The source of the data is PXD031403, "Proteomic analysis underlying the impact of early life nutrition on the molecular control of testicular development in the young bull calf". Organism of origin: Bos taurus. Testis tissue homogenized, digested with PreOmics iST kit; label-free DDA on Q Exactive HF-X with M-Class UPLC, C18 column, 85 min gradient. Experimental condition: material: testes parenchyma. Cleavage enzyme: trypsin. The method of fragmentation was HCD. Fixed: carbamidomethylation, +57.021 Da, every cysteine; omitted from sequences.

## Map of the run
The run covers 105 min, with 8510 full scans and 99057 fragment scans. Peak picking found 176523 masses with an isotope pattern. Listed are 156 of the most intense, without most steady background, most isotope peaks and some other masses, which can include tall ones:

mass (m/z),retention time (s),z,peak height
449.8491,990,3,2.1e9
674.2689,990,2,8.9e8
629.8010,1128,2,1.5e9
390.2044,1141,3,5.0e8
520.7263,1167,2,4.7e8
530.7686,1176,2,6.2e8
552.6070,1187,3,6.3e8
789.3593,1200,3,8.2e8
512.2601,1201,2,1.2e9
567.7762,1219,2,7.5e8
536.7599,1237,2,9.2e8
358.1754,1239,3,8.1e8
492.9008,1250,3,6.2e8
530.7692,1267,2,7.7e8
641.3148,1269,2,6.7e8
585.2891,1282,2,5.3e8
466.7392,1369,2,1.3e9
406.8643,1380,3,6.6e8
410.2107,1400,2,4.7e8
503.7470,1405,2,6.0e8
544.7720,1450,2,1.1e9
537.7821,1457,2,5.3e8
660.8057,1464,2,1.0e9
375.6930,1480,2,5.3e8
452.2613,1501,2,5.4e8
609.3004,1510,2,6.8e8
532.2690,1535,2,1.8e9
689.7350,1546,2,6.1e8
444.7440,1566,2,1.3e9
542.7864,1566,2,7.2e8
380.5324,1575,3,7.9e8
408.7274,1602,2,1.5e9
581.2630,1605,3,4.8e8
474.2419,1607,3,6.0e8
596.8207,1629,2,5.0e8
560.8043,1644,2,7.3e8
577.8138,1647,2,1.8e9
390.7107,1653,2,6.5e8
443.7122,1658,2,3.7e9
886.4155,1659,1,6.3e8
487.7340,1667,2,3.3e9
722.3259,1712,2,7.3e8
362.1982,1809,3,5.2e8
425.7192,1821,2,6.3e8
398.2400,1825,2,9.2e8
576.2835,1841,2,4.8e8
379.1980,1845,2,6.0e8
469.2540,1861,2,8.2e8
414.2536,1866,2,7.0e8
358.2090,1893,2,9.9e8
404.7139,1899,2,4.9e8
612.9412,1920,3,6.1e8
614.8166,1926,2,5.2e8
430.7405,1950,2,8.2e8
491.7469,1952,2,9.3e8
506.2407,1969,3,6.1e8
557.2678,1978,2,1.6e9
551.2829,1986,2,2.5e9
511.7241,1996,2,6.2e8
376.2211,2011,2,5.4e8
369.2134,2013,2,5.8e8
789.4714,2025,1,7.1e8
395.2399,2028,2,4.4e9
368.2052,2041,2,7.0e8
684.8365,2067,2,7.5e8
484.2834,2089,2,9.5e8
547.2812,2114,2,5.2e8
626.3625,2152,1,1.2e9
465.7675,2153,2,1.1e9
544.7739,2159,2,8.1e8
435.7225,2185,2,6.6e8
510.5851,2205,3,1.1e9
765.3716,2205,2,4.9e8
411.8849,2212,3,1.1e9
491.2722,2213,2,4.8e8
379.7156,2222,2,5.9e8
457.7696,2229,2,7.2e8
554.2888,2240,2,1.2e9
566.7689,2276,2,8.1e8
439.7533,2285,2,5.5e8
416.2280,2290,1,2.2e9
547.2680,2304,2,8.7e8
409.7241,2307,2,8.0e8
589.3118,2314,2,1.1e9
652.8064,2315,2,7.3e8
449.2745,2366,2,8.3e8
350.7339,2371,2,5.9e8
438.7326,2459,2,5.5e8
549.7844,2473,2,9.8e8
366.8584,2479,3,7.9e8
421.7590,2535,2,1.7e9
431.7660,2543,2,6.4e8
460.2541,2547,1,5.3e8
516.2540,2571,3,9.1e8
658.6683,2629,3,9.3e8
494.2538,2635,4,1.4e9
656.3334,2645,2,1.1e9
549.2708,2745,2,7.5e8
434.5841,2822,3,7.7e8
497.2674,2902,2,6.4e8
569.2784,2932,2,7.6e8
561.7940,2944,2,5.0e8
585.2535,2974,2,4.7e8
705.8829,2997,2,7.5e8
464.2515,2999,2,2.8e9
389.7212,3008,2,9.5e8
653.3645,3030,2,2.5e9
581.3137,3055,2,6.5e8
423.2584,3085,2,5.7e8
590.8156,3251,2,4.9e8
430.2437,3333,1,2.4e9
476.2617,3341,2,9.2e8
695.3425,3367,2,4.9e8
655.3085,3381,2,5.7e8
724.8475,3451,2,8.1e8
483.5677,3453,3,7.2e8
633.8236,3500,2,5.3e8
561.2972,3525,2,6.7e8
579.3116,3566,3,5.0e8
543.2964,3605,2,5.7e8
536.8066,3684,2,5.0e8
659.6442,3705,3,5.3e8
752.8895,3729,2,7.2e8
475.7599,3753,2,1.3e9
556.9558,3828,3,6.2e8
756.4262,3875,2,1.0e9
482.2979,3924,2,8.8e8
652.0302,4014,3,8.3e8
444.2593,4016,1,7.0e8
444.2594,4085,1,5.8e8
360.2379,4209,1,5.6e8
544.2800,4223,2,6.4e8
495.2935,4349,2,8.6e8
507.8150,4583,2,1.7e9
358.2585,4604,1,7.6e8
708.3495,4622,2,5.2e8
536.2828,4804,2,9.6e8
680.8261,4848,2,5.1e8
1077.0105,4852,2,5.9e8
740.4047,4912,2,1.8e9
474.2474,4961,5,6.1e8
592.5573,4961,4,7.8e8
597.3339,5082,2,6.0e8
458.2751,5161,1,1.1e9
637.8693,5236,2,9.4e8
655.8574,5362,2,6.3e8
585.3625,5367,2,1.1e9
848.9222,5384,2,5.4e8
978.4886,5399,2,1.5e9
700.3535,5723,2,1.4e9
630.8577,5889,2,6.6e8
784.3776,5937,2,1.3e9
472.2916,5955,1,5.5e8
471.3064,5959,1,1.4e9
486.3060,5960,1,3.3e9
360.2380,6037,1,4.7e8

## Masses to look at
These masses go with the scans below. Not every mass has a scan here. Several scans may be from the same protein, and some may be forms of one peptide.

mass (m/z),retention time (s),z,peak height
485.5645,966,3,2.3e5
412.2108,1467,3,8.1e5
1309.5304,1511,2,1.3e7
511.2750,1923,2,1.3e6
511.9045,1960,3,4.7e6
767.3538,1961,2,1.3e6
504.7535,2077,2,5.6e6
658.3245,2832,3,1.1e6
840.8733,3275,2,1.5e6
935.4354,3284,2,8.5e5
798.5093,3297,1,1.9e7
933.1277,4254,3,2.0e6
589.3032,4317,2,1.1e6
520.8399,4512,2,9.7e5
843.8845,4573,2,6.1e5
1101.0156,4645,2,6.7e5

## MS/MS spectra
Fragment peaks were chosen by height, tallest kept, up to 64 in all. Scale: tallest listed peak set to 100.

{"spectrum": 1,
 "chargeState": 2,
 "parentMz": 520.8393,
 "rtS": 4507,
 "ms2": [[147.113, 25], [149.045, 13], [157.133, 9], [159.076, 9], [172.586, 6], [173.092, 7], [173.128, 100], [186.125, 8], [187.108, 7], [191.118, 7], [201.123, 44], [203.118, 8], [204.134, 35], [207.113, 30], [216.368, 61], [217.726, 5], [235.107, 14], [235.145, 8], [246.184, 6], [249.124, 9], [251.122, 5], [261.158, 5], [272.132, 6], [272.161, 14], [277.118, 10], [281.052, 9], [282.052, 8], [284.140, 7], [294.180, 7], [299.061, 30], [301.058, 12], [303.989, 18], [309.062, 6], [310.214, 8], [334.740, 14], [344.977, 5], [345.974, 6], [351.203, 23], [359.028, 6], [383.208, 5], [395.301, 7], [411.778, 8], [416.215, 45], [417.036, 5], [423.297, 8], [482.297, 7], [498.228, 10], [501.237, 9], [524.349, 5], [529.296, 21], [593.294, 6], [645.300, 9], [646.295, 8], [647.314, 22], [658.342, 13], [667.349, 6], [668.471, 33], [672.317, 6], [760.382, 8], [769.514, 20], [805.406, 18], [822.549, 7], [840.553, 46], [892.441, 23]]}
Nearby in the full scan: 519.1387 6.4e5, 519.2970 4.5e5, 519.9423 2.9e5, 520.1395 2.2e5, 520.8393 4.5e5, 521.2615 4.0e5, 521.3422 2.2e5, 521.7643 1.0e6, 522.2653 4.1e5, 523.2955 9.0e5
Matched peaks: y(1) = 147.113, a(2) = 173.128, b(2) = 201.123, y(2) = 246.184, b(3) = 272.161, int PIV = 310.214, y(6)++ = 334.740, y(8)-H2O++ = 411.778, int PIVL = 423.297, y(6) = 668.471, y(7) = 769.514, y(8)-H2O = 822.549, y(8) = 840.553
Top candidate: SLATPIVLVK
Reliability: 0.99

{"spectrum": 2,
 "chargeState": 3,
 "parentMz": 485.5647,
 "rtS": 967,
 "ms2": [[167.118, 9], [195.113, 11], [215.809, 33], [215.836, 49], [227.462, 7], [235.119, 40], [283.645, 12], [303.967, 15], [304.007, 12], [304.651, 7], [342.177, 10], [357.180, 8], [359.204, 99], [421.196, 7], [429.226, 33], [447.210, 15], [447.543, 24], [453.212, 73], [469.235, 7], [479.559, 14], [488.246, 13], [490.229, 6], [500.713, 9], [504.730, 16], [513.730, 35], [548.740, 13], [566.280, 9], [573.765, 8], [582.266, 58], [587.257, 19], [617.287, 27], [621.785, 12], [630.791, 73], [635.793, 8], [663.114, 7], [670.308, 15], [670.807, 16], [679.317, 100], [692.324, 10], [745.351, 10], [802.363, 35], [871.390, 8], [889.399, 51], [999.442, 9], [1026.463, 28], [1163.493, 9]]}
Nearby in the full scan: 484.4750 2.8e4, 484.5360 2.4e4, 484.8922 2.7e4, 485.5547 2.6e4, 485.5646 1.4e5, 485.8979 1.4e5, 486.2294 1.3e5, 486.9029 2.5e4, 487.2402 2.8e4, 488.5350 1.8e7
Matched peaks: a(2) = 167.118, b(2) = 195.113, int PH = 235.119, b(5)++ = 283.645, y(3)-NH3 = 342.177, y(3) = 359.204, b(4) = 429.226, y(12)+++ = 453.212, parent-H2O+++ = 479.559, y(4) = 488.246, y(9)-H2O++ = 504.730, y(9)++ = 513.730, b(10)++ = 548.740, b(5) = 566.280, y(10)++ = 582.266, y(5) = 617.287, y(11)-H2O++ = 621.785, y(11)++ = 630.791, y(12)-H2O++ = 670.308, y(12)-NH3++ = 670.807, y(12)++ = 679.317, b(7)-H2O = 692.324, y(6) = 745.351, y(7) = 802.363, y(8)-H2O = 871.390, y(8) = 889.399, y(9) = 1026.463
Top candidate: PPPHHSGQEEPRS
Reliability: 0.99

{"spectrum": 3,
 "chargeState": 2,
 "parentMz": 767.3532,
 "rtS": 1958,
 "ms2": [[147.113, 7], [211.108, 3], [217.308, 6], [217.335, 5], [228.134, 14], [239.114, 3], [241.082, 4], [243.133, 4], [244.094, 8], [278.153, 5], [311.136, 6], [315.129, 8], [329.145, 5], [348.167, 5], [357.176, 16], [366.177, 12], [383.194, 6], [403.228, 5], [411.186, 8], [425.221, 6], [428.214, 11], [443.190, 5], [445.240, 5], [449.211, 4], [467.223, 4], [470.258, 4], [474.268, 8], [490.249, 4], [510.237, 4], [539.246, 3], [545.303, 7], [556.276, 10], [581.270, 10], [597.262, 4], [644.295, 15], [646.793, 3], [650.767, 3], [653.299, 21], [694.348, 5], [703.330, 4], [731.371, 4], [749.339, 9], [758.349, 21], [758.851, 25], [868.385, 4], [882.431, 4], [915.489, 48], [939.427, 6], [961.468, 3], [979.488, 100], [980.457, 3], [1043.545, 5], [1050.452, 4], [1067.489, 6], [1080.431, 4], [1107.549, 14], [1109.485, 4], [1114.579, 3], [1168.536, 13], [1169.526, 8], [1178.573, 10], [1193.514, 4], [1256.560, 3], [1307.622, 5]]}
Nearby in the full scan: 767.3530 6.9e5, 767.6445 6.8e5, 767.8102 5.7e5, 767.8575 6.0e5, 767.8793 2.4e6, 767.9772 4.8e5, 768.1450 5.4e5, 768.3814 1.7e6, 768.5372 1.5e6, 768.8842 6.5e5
Matched peaks: y(1) = 147.113, b(2)-H2O = 211.108, y(2) = 278.153, int QAE-H2O = 311.136, int AEN = 315.129, int QAE = 329.145, b(3)-H2O = 348.167, b(3) = 366.177, y(3) = 425.221, int QAEN = 443.190, b(4)-H2O = 449.211, b(4) = 467.223, y(11)-H2O++ = 644.295, y(11)++ = 653.299, parent-H2O++ = 758.349, parent-H2O++ 13C = 758.851, y(7) = 868.385, y(8) = 939.427, y(9)-NH3 = 1050.452, y(9) = 1067.489, b(10) = 1109.485, y(10) = 1168.536, b(11) = 1256.560
Top candidate: EVHTQAENAEFMK
Reliability: 0.99

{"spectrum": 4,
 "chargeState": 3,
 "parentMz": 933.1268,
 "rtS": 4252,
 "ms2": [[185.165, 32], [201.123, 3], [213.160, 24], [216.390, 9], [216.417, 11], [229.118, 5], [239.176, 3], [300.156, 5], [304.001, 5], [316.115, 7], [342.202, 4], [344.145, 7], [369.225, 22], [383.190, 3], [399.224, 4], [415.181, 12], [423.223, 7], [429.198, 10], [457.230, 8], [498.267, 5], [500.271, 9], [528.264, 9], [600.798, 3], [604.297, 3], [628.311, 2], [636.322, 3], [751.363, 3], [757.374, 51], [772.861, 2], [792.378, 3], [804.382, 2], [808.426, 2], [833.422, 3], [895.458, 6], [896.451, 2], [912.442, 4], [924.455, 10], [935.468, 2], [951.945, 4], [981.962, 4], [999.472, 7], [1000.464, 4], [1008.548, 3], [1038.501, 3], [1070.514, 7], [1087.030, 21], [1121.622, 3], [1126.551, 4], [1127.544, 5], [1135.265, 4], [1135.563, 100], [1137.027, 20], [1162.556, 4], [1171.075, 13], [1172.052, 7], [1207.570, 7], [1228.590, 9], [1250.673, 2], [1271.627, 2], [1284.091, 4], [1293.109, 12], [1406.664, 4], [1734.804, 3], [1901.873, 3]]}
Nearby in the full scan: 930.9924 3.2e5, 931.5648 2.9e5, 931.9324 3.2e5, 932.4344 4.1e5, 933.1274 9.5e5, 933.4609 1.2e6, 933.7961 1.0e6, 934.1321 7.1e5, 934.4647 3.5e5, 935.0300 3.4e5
Matched peaks: a(2) = 185.165, int VE-CO = 201.123, b(2) = 213.160, int VE = 229.118, int EDA = 316.115, b(3) = 342.202, int VED = 344.145, y(3) = 369.225, int VEDA = 415.181, int PPID = 423.223, b(4) = 457.230, y(4) = 498.267, a(5) = 500.271, b(5) = 528.264, y(8) = 912.442, y(17)++ = 924.455, y(18)++ = 981.962, y(9) = 999.472, y(19)++ = 1038.501, y(10) = 1070.514, y(20)++ = 1087.030, y(21)-H2O++ = 1126.551, y(21)++ = 1135.563, y(22)-NH3++ = 1162.556, y(22)++ = 1171.075, y(11) = 1207.570, y(23)++ = 1228.590, y(24)++ = 1293.109, y(13) = 1406.664, y(16) = 1734.804
Top candidate: IVEDAPPIDLQAEAQHASGEVEEPPR
Reliability: 0.99

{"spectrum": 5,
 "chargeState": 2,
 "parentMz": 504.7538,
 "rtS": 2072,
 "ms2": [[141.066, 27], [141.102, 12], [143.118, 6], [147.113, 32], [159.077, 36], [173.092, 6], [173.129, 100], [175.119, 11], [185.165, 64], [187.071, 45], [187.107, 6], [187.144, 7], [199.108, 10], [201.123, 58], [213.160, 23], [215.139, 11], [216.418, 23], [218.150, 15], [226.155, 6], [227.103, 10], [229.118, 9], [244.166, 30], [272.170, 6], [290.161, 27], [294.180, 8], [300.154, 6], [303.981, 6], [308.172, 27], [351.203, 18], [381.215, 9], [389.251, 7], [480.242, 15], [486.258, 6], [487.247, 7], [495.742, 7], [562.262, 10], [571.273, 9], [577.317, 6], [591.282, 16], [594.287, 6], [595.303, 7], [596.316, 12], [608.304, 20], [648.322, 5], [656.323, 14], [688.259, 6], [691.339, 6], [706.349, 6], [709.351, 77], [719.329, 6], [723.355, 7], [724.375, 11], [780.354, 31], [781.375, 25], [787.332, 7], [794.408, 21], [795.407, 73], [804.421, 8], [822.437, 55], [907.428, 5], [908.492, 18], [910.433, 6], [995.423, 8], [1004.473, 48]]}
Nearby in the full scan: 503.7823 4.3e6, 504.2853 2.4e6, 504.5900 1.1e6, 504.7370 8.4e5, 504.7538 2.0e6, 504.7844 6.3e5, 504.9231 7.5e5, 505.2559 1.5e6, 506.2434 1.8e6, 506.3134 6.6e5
Matched peaks: y(1) = 147.113, a(2) = 159.077, b(2) = 187.071, y(2) = 294.180, b(3) = 300.154, y(3) = 351.203, y(4) = 480.242, parent-H2O++ = 495.742, y(5)-NH3 = 591.282, y(5) = 608.304, y(6)-H2O = 691.339, y(6) = 709.351, y(7)-H2O = 804.421, y(7) = 822.437
Top candidate: GELTQEGFK
Reliability: 0.99

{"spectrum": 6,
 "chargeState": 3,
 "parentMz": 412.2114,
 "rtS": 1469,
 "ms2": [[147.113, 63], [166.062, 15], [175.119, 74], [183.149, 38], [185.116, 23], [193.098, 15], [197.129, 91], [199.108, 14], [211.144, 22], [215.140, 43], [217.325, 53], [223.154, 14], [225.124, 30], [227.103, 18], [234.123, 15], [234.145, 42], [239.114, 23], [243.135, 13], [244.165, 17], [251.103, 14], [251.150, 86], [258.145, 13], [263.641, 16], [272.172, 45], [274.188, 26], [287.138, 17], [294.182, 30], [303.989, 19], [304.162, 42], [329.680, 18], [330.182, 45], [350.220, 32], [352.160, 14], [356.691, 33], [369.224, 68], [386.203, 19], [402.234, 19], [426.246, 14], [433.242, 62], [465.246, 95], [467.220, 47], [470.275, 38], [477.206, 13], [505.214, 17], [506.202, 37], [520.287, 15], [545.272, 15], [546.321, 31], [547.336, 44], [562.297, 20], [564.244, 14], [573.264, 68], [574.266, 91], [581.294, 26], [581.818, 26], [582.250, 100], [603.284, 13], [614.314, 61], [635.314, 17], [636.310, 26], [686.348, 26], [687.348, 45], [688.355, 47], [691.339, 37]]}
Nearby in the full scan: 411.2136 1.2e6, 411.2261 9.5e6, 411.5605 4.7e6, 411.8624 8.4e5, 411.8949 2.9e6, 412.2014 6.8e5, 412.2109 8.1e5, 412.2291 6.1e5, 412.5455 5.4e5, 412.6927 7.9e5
Matched peaks: y(1) = 175.119, y(3)++ = 185.116, y(2) = 272.172, y(3) = 369.224, y(4) = 470.275, b(5)-H2O = 505.214, b(5)-NH3 = 506.202, y(10)-NH3++ = 545.272, b(6) = 636.310
Top candidate: QAHADLETPPR
Reliability: 0.99
Probably co-isolated: ASREEILAQSK (3+, m/z 411.23): y(1) = 147.113, y(2) = 234.145, y(4) = 433.242, y(5) = 546.321, b(5) = 573.264, b(6) = 686.348

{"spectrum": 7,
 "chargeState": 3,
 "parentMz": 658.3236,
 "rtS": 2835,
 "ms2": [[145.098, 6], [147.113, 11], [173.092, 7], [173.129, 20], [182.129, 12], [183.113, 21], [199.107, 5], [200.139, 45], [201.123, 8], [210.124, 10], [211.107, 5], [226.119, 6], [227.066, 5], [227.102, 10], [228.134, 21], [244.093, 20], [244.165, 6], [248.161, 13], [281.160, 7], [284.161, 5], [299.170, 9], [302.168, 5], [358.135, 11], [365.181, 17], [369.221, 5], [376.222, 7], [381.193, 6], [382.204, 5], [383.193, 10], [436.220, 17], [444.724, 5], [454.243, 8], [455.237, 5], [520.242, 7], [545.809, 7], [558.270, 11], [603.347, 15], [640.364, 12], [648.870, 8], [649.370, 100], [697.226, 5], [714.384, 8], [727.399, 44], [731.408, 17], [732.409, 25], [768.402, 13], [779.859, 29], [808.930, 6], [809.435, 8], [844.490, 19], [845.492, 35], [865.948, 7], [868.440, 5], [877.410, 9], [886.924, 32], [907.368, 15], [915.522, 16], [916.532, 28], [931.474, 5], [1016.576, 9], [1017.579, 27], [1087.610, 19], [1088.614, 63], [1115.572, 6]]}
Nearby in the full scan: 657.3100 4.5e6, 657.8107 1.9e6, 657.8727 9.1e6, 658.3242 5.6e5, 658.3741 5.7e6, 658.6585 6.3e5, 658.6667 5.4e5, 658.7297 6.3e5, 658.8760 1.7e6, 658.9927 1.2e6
Matched peaks: a(2) = 173.129, b(2)-H2O = 183.113, b(2) = 201.123, b(3)-H2O = 284.161, b(3) = 302.168, y(13)++ = 779.859, y(15)++ = 886.924
Top candidate: TVTLPENEDELEGTNRR
Reliability: 0.60
Probably co-isolated: QVATALQNLQTK (2+, m/z 657.87): y(1) = 147.113, b(2) = 228.134, y(2) = 248.161, b(3) = 299.170, y(3) = 376.222, y(5) = 603.347, y(6) = 731.408, y(7) = 844.490, y(8) = 915.522, y(9) = 1016.576, y(10) = 1087.610

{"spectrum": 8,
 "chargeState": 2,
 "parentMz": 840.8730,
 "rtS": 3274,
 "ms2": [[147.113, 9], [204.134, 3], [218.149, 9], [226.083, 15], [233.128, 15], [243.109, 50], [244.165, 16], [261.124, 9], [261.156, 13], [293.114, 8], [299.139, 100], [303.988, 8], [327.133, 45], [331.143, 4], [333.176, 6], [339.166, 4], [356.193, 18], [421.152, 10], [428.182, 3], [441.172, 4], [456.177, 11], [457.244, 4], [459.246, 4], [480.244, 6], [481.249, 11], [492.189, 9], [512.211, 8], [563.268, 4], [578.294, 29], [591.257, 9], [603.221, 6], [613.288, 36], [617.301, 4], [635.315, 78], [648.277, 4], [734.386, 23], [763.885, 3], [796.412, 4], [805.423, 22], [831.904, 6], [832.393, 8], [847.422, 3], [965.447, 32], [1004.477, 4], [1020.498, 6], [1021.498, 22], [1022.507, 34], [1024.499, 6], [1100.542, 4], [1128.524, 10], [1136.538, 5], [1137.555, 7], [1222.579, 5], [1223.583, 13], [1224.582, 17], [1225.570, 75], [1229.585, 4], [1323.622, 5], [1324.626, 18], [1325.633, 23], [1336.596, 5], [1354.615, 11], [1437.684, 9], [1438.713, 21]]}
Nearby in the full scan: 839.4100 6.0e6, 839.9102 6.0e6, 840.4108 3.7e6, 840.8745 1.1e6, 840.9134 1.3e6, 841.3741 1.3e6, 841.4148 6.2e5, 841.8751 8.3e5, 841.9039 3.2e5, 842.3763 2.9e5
Matched peaks: y(1) = 147.113, y(2) = 204.134, int PY-CO = 233.128, int PY = 261.124, y(3) = 261.156, int YE = 293.114, a(2) = 299.139, b(2) = 327.133, int CAV = 331.143, int PYC = 421.152, a(3) = 428.182, b(3) = 456.177, int PYCA = 492.189, y(6) = 578.294, int PYCAV = 591.257, y(12)++ = 613.288, y(7) = 635.315, int PYCAVG = 648.277, y(8) = 734.386, y(9) = 805.423, y(10) = 965.447, y(11) = 1128.524, y(12) = 1225.570, y(13)-H2O = 1336.596, y(13) = 1354.615
Top candidate: YYEPYCAVGPGYGGK
Reliability: 0.99

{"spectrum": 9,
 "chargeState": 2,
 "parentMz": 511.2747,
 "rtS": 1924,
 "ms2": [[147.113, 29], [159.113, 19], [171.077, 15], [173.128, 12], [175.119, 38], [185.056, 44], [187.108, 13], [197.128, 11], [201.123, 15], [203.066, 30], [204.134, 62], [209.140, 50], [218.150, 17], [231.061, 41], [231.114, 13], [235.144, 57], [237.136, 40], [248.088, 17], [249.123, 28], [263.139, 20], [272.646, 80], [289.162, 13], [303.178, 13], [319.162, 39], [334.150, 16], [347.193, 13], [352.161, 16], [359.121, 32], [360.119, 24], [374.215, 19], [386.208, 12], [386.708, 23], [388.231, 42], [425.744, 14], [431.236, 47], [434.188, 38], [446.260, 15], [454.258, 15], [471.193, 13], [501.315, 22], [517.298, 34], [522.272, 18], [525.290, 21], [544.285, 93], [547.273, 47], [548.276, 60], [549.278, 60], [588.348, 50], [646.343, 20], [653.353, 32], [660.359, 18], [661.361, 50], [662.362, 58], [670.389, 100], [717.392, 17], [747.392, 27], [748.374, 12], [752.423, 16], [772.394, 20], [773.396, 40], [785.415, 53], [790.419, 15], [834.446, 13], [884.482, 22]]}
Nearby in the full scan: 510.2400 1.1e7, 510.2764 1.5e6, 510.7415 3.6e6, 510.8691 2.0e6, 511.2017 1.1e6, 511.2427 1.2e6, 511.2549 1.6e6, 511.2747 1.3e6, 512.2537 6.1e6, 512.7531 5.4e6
Matched peaks: y(1) = 175.119, a(2) = 209.140, b(2) = 237.136, b(3)-H2O = 334.150, b(3) = 352.161, y(6) = 670.389, y(7) = 785.415, y(8) = 884.482
Top candidate: HVDPEGVIR
Reliability: 0.95
Probably co-isolated: DDQLLDDGK (2+, m/z 509.74): y(1) = 147.113, y(2) = 204.134, b(2) = 231.061, y(3) = 319.162, b(3) = 359.121, y(4) = 434.188, y(5) = 547.273, y(6) = 660.359

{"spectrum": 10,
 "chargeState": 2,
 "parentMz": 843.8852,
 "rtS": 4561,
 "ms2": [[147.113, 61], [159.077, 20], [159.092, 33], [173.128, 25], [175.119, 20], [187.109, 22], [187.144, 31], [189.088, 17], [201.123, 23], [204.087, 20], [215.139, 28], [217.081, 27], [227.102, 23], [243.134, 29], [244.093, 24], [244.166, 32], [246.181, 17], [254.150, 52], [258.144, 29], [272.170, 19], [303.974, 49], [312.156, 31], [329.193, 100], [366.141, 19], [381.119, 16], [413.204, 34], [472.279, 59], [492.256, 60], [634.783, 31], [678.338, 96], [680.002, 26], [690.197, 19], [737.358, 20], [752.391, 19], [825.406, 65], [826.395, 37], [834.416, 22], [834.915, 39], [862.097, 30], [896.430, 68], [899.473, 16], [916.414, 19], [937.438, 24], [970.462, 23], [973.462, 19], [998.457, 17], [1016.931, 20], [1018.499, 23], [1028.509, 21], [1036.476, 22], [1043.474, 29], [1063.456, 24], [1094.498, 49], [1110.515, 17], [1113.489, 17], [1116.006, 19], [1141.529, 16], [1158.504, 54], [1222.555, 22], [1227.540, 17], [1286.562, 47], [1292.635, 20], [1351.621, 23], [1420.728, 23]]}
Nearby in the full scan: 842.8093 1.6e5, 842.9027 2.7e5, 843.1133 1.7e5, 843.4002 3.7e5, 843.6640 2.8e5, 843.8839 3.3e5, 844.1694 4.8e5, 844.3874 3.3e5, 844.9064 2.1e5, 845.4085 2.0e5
Matched peaks: b(2) = 159.077, imm. W = 159.092, y(1) = 175.119, a(3) = 244.166, b(3)-H2O = 254.150, y(2) = 272.170, y(3) = 329.193, y(4) = 492.256, y(10)-H2O++ = 634.783, y(5) = 678.338, y(6) = 825.406, y(8) = 1043.474, y(9) = 1158.504, y(10) = 1286.562
Top candidate: ASLEQDM(+15.99)AFWYGPR
Reliability: 0.99

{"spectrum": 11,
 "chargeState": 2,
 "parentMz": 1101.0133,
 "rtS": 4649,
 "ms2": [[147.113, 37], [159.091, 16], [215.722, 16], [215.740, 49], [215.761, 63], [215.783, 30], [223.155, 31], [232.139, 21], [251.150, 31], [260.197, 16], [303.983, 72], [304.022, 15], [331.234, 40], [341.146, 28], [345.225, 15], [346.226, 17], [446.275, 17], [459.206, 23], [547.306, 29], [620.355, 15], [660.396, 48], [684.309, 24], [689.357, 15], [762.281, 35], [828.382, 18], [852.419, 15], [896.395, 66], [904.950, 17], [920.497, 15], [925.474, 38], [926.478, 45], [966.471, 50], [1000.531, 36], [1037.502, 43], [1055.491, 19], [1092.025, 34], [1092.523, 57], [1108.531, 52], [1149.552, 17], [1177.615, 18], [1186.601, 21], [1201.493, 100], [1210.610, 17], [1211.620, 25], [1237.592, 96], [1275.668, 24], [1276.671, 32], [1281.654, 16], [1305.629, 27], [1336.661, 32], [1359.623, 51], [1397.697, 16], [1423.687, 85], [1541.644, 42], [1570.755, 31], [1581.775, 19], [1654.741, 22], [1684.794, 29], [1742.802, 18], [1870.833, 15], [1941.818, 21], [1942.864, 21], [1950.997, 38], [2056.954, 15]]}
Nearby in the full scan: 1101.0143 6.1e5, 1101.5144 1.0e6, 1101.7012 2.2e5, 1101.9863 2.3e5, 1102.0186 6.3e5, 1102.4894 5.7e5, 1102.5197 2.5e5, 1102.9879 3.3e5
Matched peaks: y(1) = 147.113, y(2) = 260.197, y(3) = 331.234, int QPD = 341.146, b(3) = 459.206, y(5) = 547.306, y(6) = 660.396, b(5) = 684.309, b(7) = 896.395, y(9) = 1000.531, parent-H2O++ = 1092.025, parent-NH3++ = 1092.523, b(10) = 1201.493, y(12) = 1305.629, b(13) = 1541.644, b(14) = 1654.741, y(16) = 1742.802, b(17) = 1941.818
Top candidate: (+42.01)-MERPQPDSSMPQDLSEALK
Reliability: 0.99

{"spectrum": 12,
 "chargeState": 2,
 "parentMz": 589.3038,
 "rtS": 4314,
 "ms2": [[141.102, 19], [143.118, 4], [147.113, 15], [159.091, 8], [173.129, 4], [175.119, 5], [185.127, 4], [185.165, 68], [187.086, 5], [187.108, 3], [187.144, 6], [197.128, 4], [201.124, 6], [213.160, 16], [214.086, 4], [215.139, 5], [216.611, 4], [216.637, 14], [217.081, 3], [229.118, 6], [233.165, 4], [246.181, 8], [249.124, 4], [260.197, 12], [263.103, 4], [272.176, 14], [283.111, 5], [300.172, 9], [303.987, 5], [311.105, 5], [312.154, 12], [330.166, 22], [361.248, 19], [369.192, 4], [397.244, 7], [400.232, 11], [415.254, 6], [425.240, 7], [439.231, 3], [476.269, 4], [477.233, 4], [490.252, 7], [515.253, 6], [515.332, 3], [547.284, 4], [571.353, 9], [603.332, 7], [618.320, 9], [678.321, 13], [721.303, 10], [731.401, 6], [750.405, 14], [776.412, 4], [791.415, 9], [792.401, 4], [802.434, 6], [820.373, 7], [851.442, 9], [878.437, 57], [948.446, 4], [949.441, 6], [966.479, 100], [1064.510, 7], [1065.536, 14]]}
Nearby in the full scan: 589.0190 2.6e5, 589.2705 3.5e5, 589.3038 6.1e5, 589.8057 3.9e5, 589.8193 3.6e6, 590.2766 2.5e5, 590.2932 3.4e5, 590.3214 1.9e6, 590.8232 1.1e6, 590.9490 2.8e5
Matched peaks: imm. W = 159.091, y(1) = 175.119, y(5)-H2O++ = 249.124, y(2) = 272.176, b(2) = 300.172, b(3)-H2O = 369.192, y(4) = 400.232, y(5) = 515.253, y(6) = 678.321, y(7) = 791.415, y(8) = 878.437, y(9) = 1064.510
Top candidate: IWSLYDAGPR
Reliability: 0.99

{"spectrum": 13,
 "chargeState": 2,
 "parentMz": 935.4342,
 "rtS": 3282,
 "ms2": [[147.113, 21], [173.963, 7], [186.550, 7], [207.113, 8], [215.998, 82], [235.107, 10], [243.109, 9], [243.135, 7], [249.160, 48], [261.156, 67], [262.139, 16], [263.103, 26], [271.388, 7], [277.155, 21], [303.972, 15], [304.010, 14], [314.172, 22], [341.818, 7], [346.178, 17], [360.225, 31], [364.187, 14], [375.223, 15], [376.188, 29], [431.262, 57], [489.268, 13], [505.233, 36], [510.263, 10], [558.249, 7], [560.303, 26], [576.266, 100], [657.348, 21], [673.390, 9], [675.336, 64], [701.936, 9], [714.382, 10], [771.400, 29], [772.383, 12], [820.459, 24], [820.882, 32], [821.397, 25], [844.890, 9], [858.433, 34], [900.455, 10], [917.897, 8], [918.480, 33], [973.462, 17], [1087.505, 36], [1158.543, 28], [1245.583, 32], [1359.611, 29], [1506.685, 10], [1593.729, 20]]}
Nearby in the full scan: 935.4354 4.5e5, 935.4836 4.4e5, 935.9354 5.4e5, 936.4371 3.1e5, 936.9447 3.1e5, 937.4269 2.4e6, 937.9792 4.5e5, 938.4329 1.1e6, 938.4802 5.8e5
Matched peaks: y(1) = 147.113, a(2) = 249.160, y(2) = 262.139, b(2) = 277.155, b(3)-H2O = 346.178, b(3) = 364.187, y(3) = 375.223, y(4) = 489.268, y(5) = 560.303, y(7) = 714.382, y(8) = 771.400, y(9) = 858.433, y(10) = 973.462, y(11) = 1087.505, y(12) = 1158.543, y(13) = 1245.583, y(14) = 1359.611, y(15) = 1506.685, y(16) = 1593.729
Top candidate: IYSFNSANDSGGPANLDK
Reliability: 0.99

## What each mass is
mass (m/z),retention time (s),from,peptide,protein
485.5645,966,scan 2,PPPHHSGQEEPRS,NDUFS5
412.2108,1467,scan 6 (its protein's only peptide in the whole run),QAHADLETPPR,ZNF451 (rests on one peptide)
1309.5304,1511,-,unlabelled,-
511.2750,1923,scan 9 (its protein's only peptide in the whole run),HVDPEGVIR,HLCS (rests on one peptide)
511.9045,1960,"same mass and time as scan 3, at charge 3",EVHTQAENAEFMK,HMOX1
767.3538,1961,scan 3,EVHTQAENAEFMK,HMOX1
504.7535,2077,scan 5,GELTQEGFK,HMOX1
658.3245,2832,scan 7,TVTLPENEDELEGTNRR (uncertain),"POLR2B, if the peptide is right"
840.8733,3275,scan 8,YYEPYCAVGPGYGGK,LPP
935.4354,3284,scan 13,IYSFNSANDSGGPANLDK,DHX29
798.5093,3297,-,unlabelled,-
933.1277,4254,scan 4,IVEDAPPIDLQAEAQHASGEVEEPPR,POLR2B
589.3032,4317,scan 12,IWSLYDAGPR,SPG21
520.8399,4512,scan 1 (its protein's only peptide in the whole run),SLATPIVLVK,VILL (rests on one peptide)
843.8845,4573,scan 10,ASLEQDM(+15.99)AFWYGPR,HMOX1
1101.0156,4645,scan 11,(+42.01)-MERPQPDSSMPQDLSEALK,HMOX1

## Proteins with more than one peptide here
- Scans 3, 5, 10 and 11: 4 peptides of Heme oxygenase 1 (HMOX1, Q5E9F2). These scans cover residues 1-19, 24-36, 41-49 and 88-101 of its 289 residues.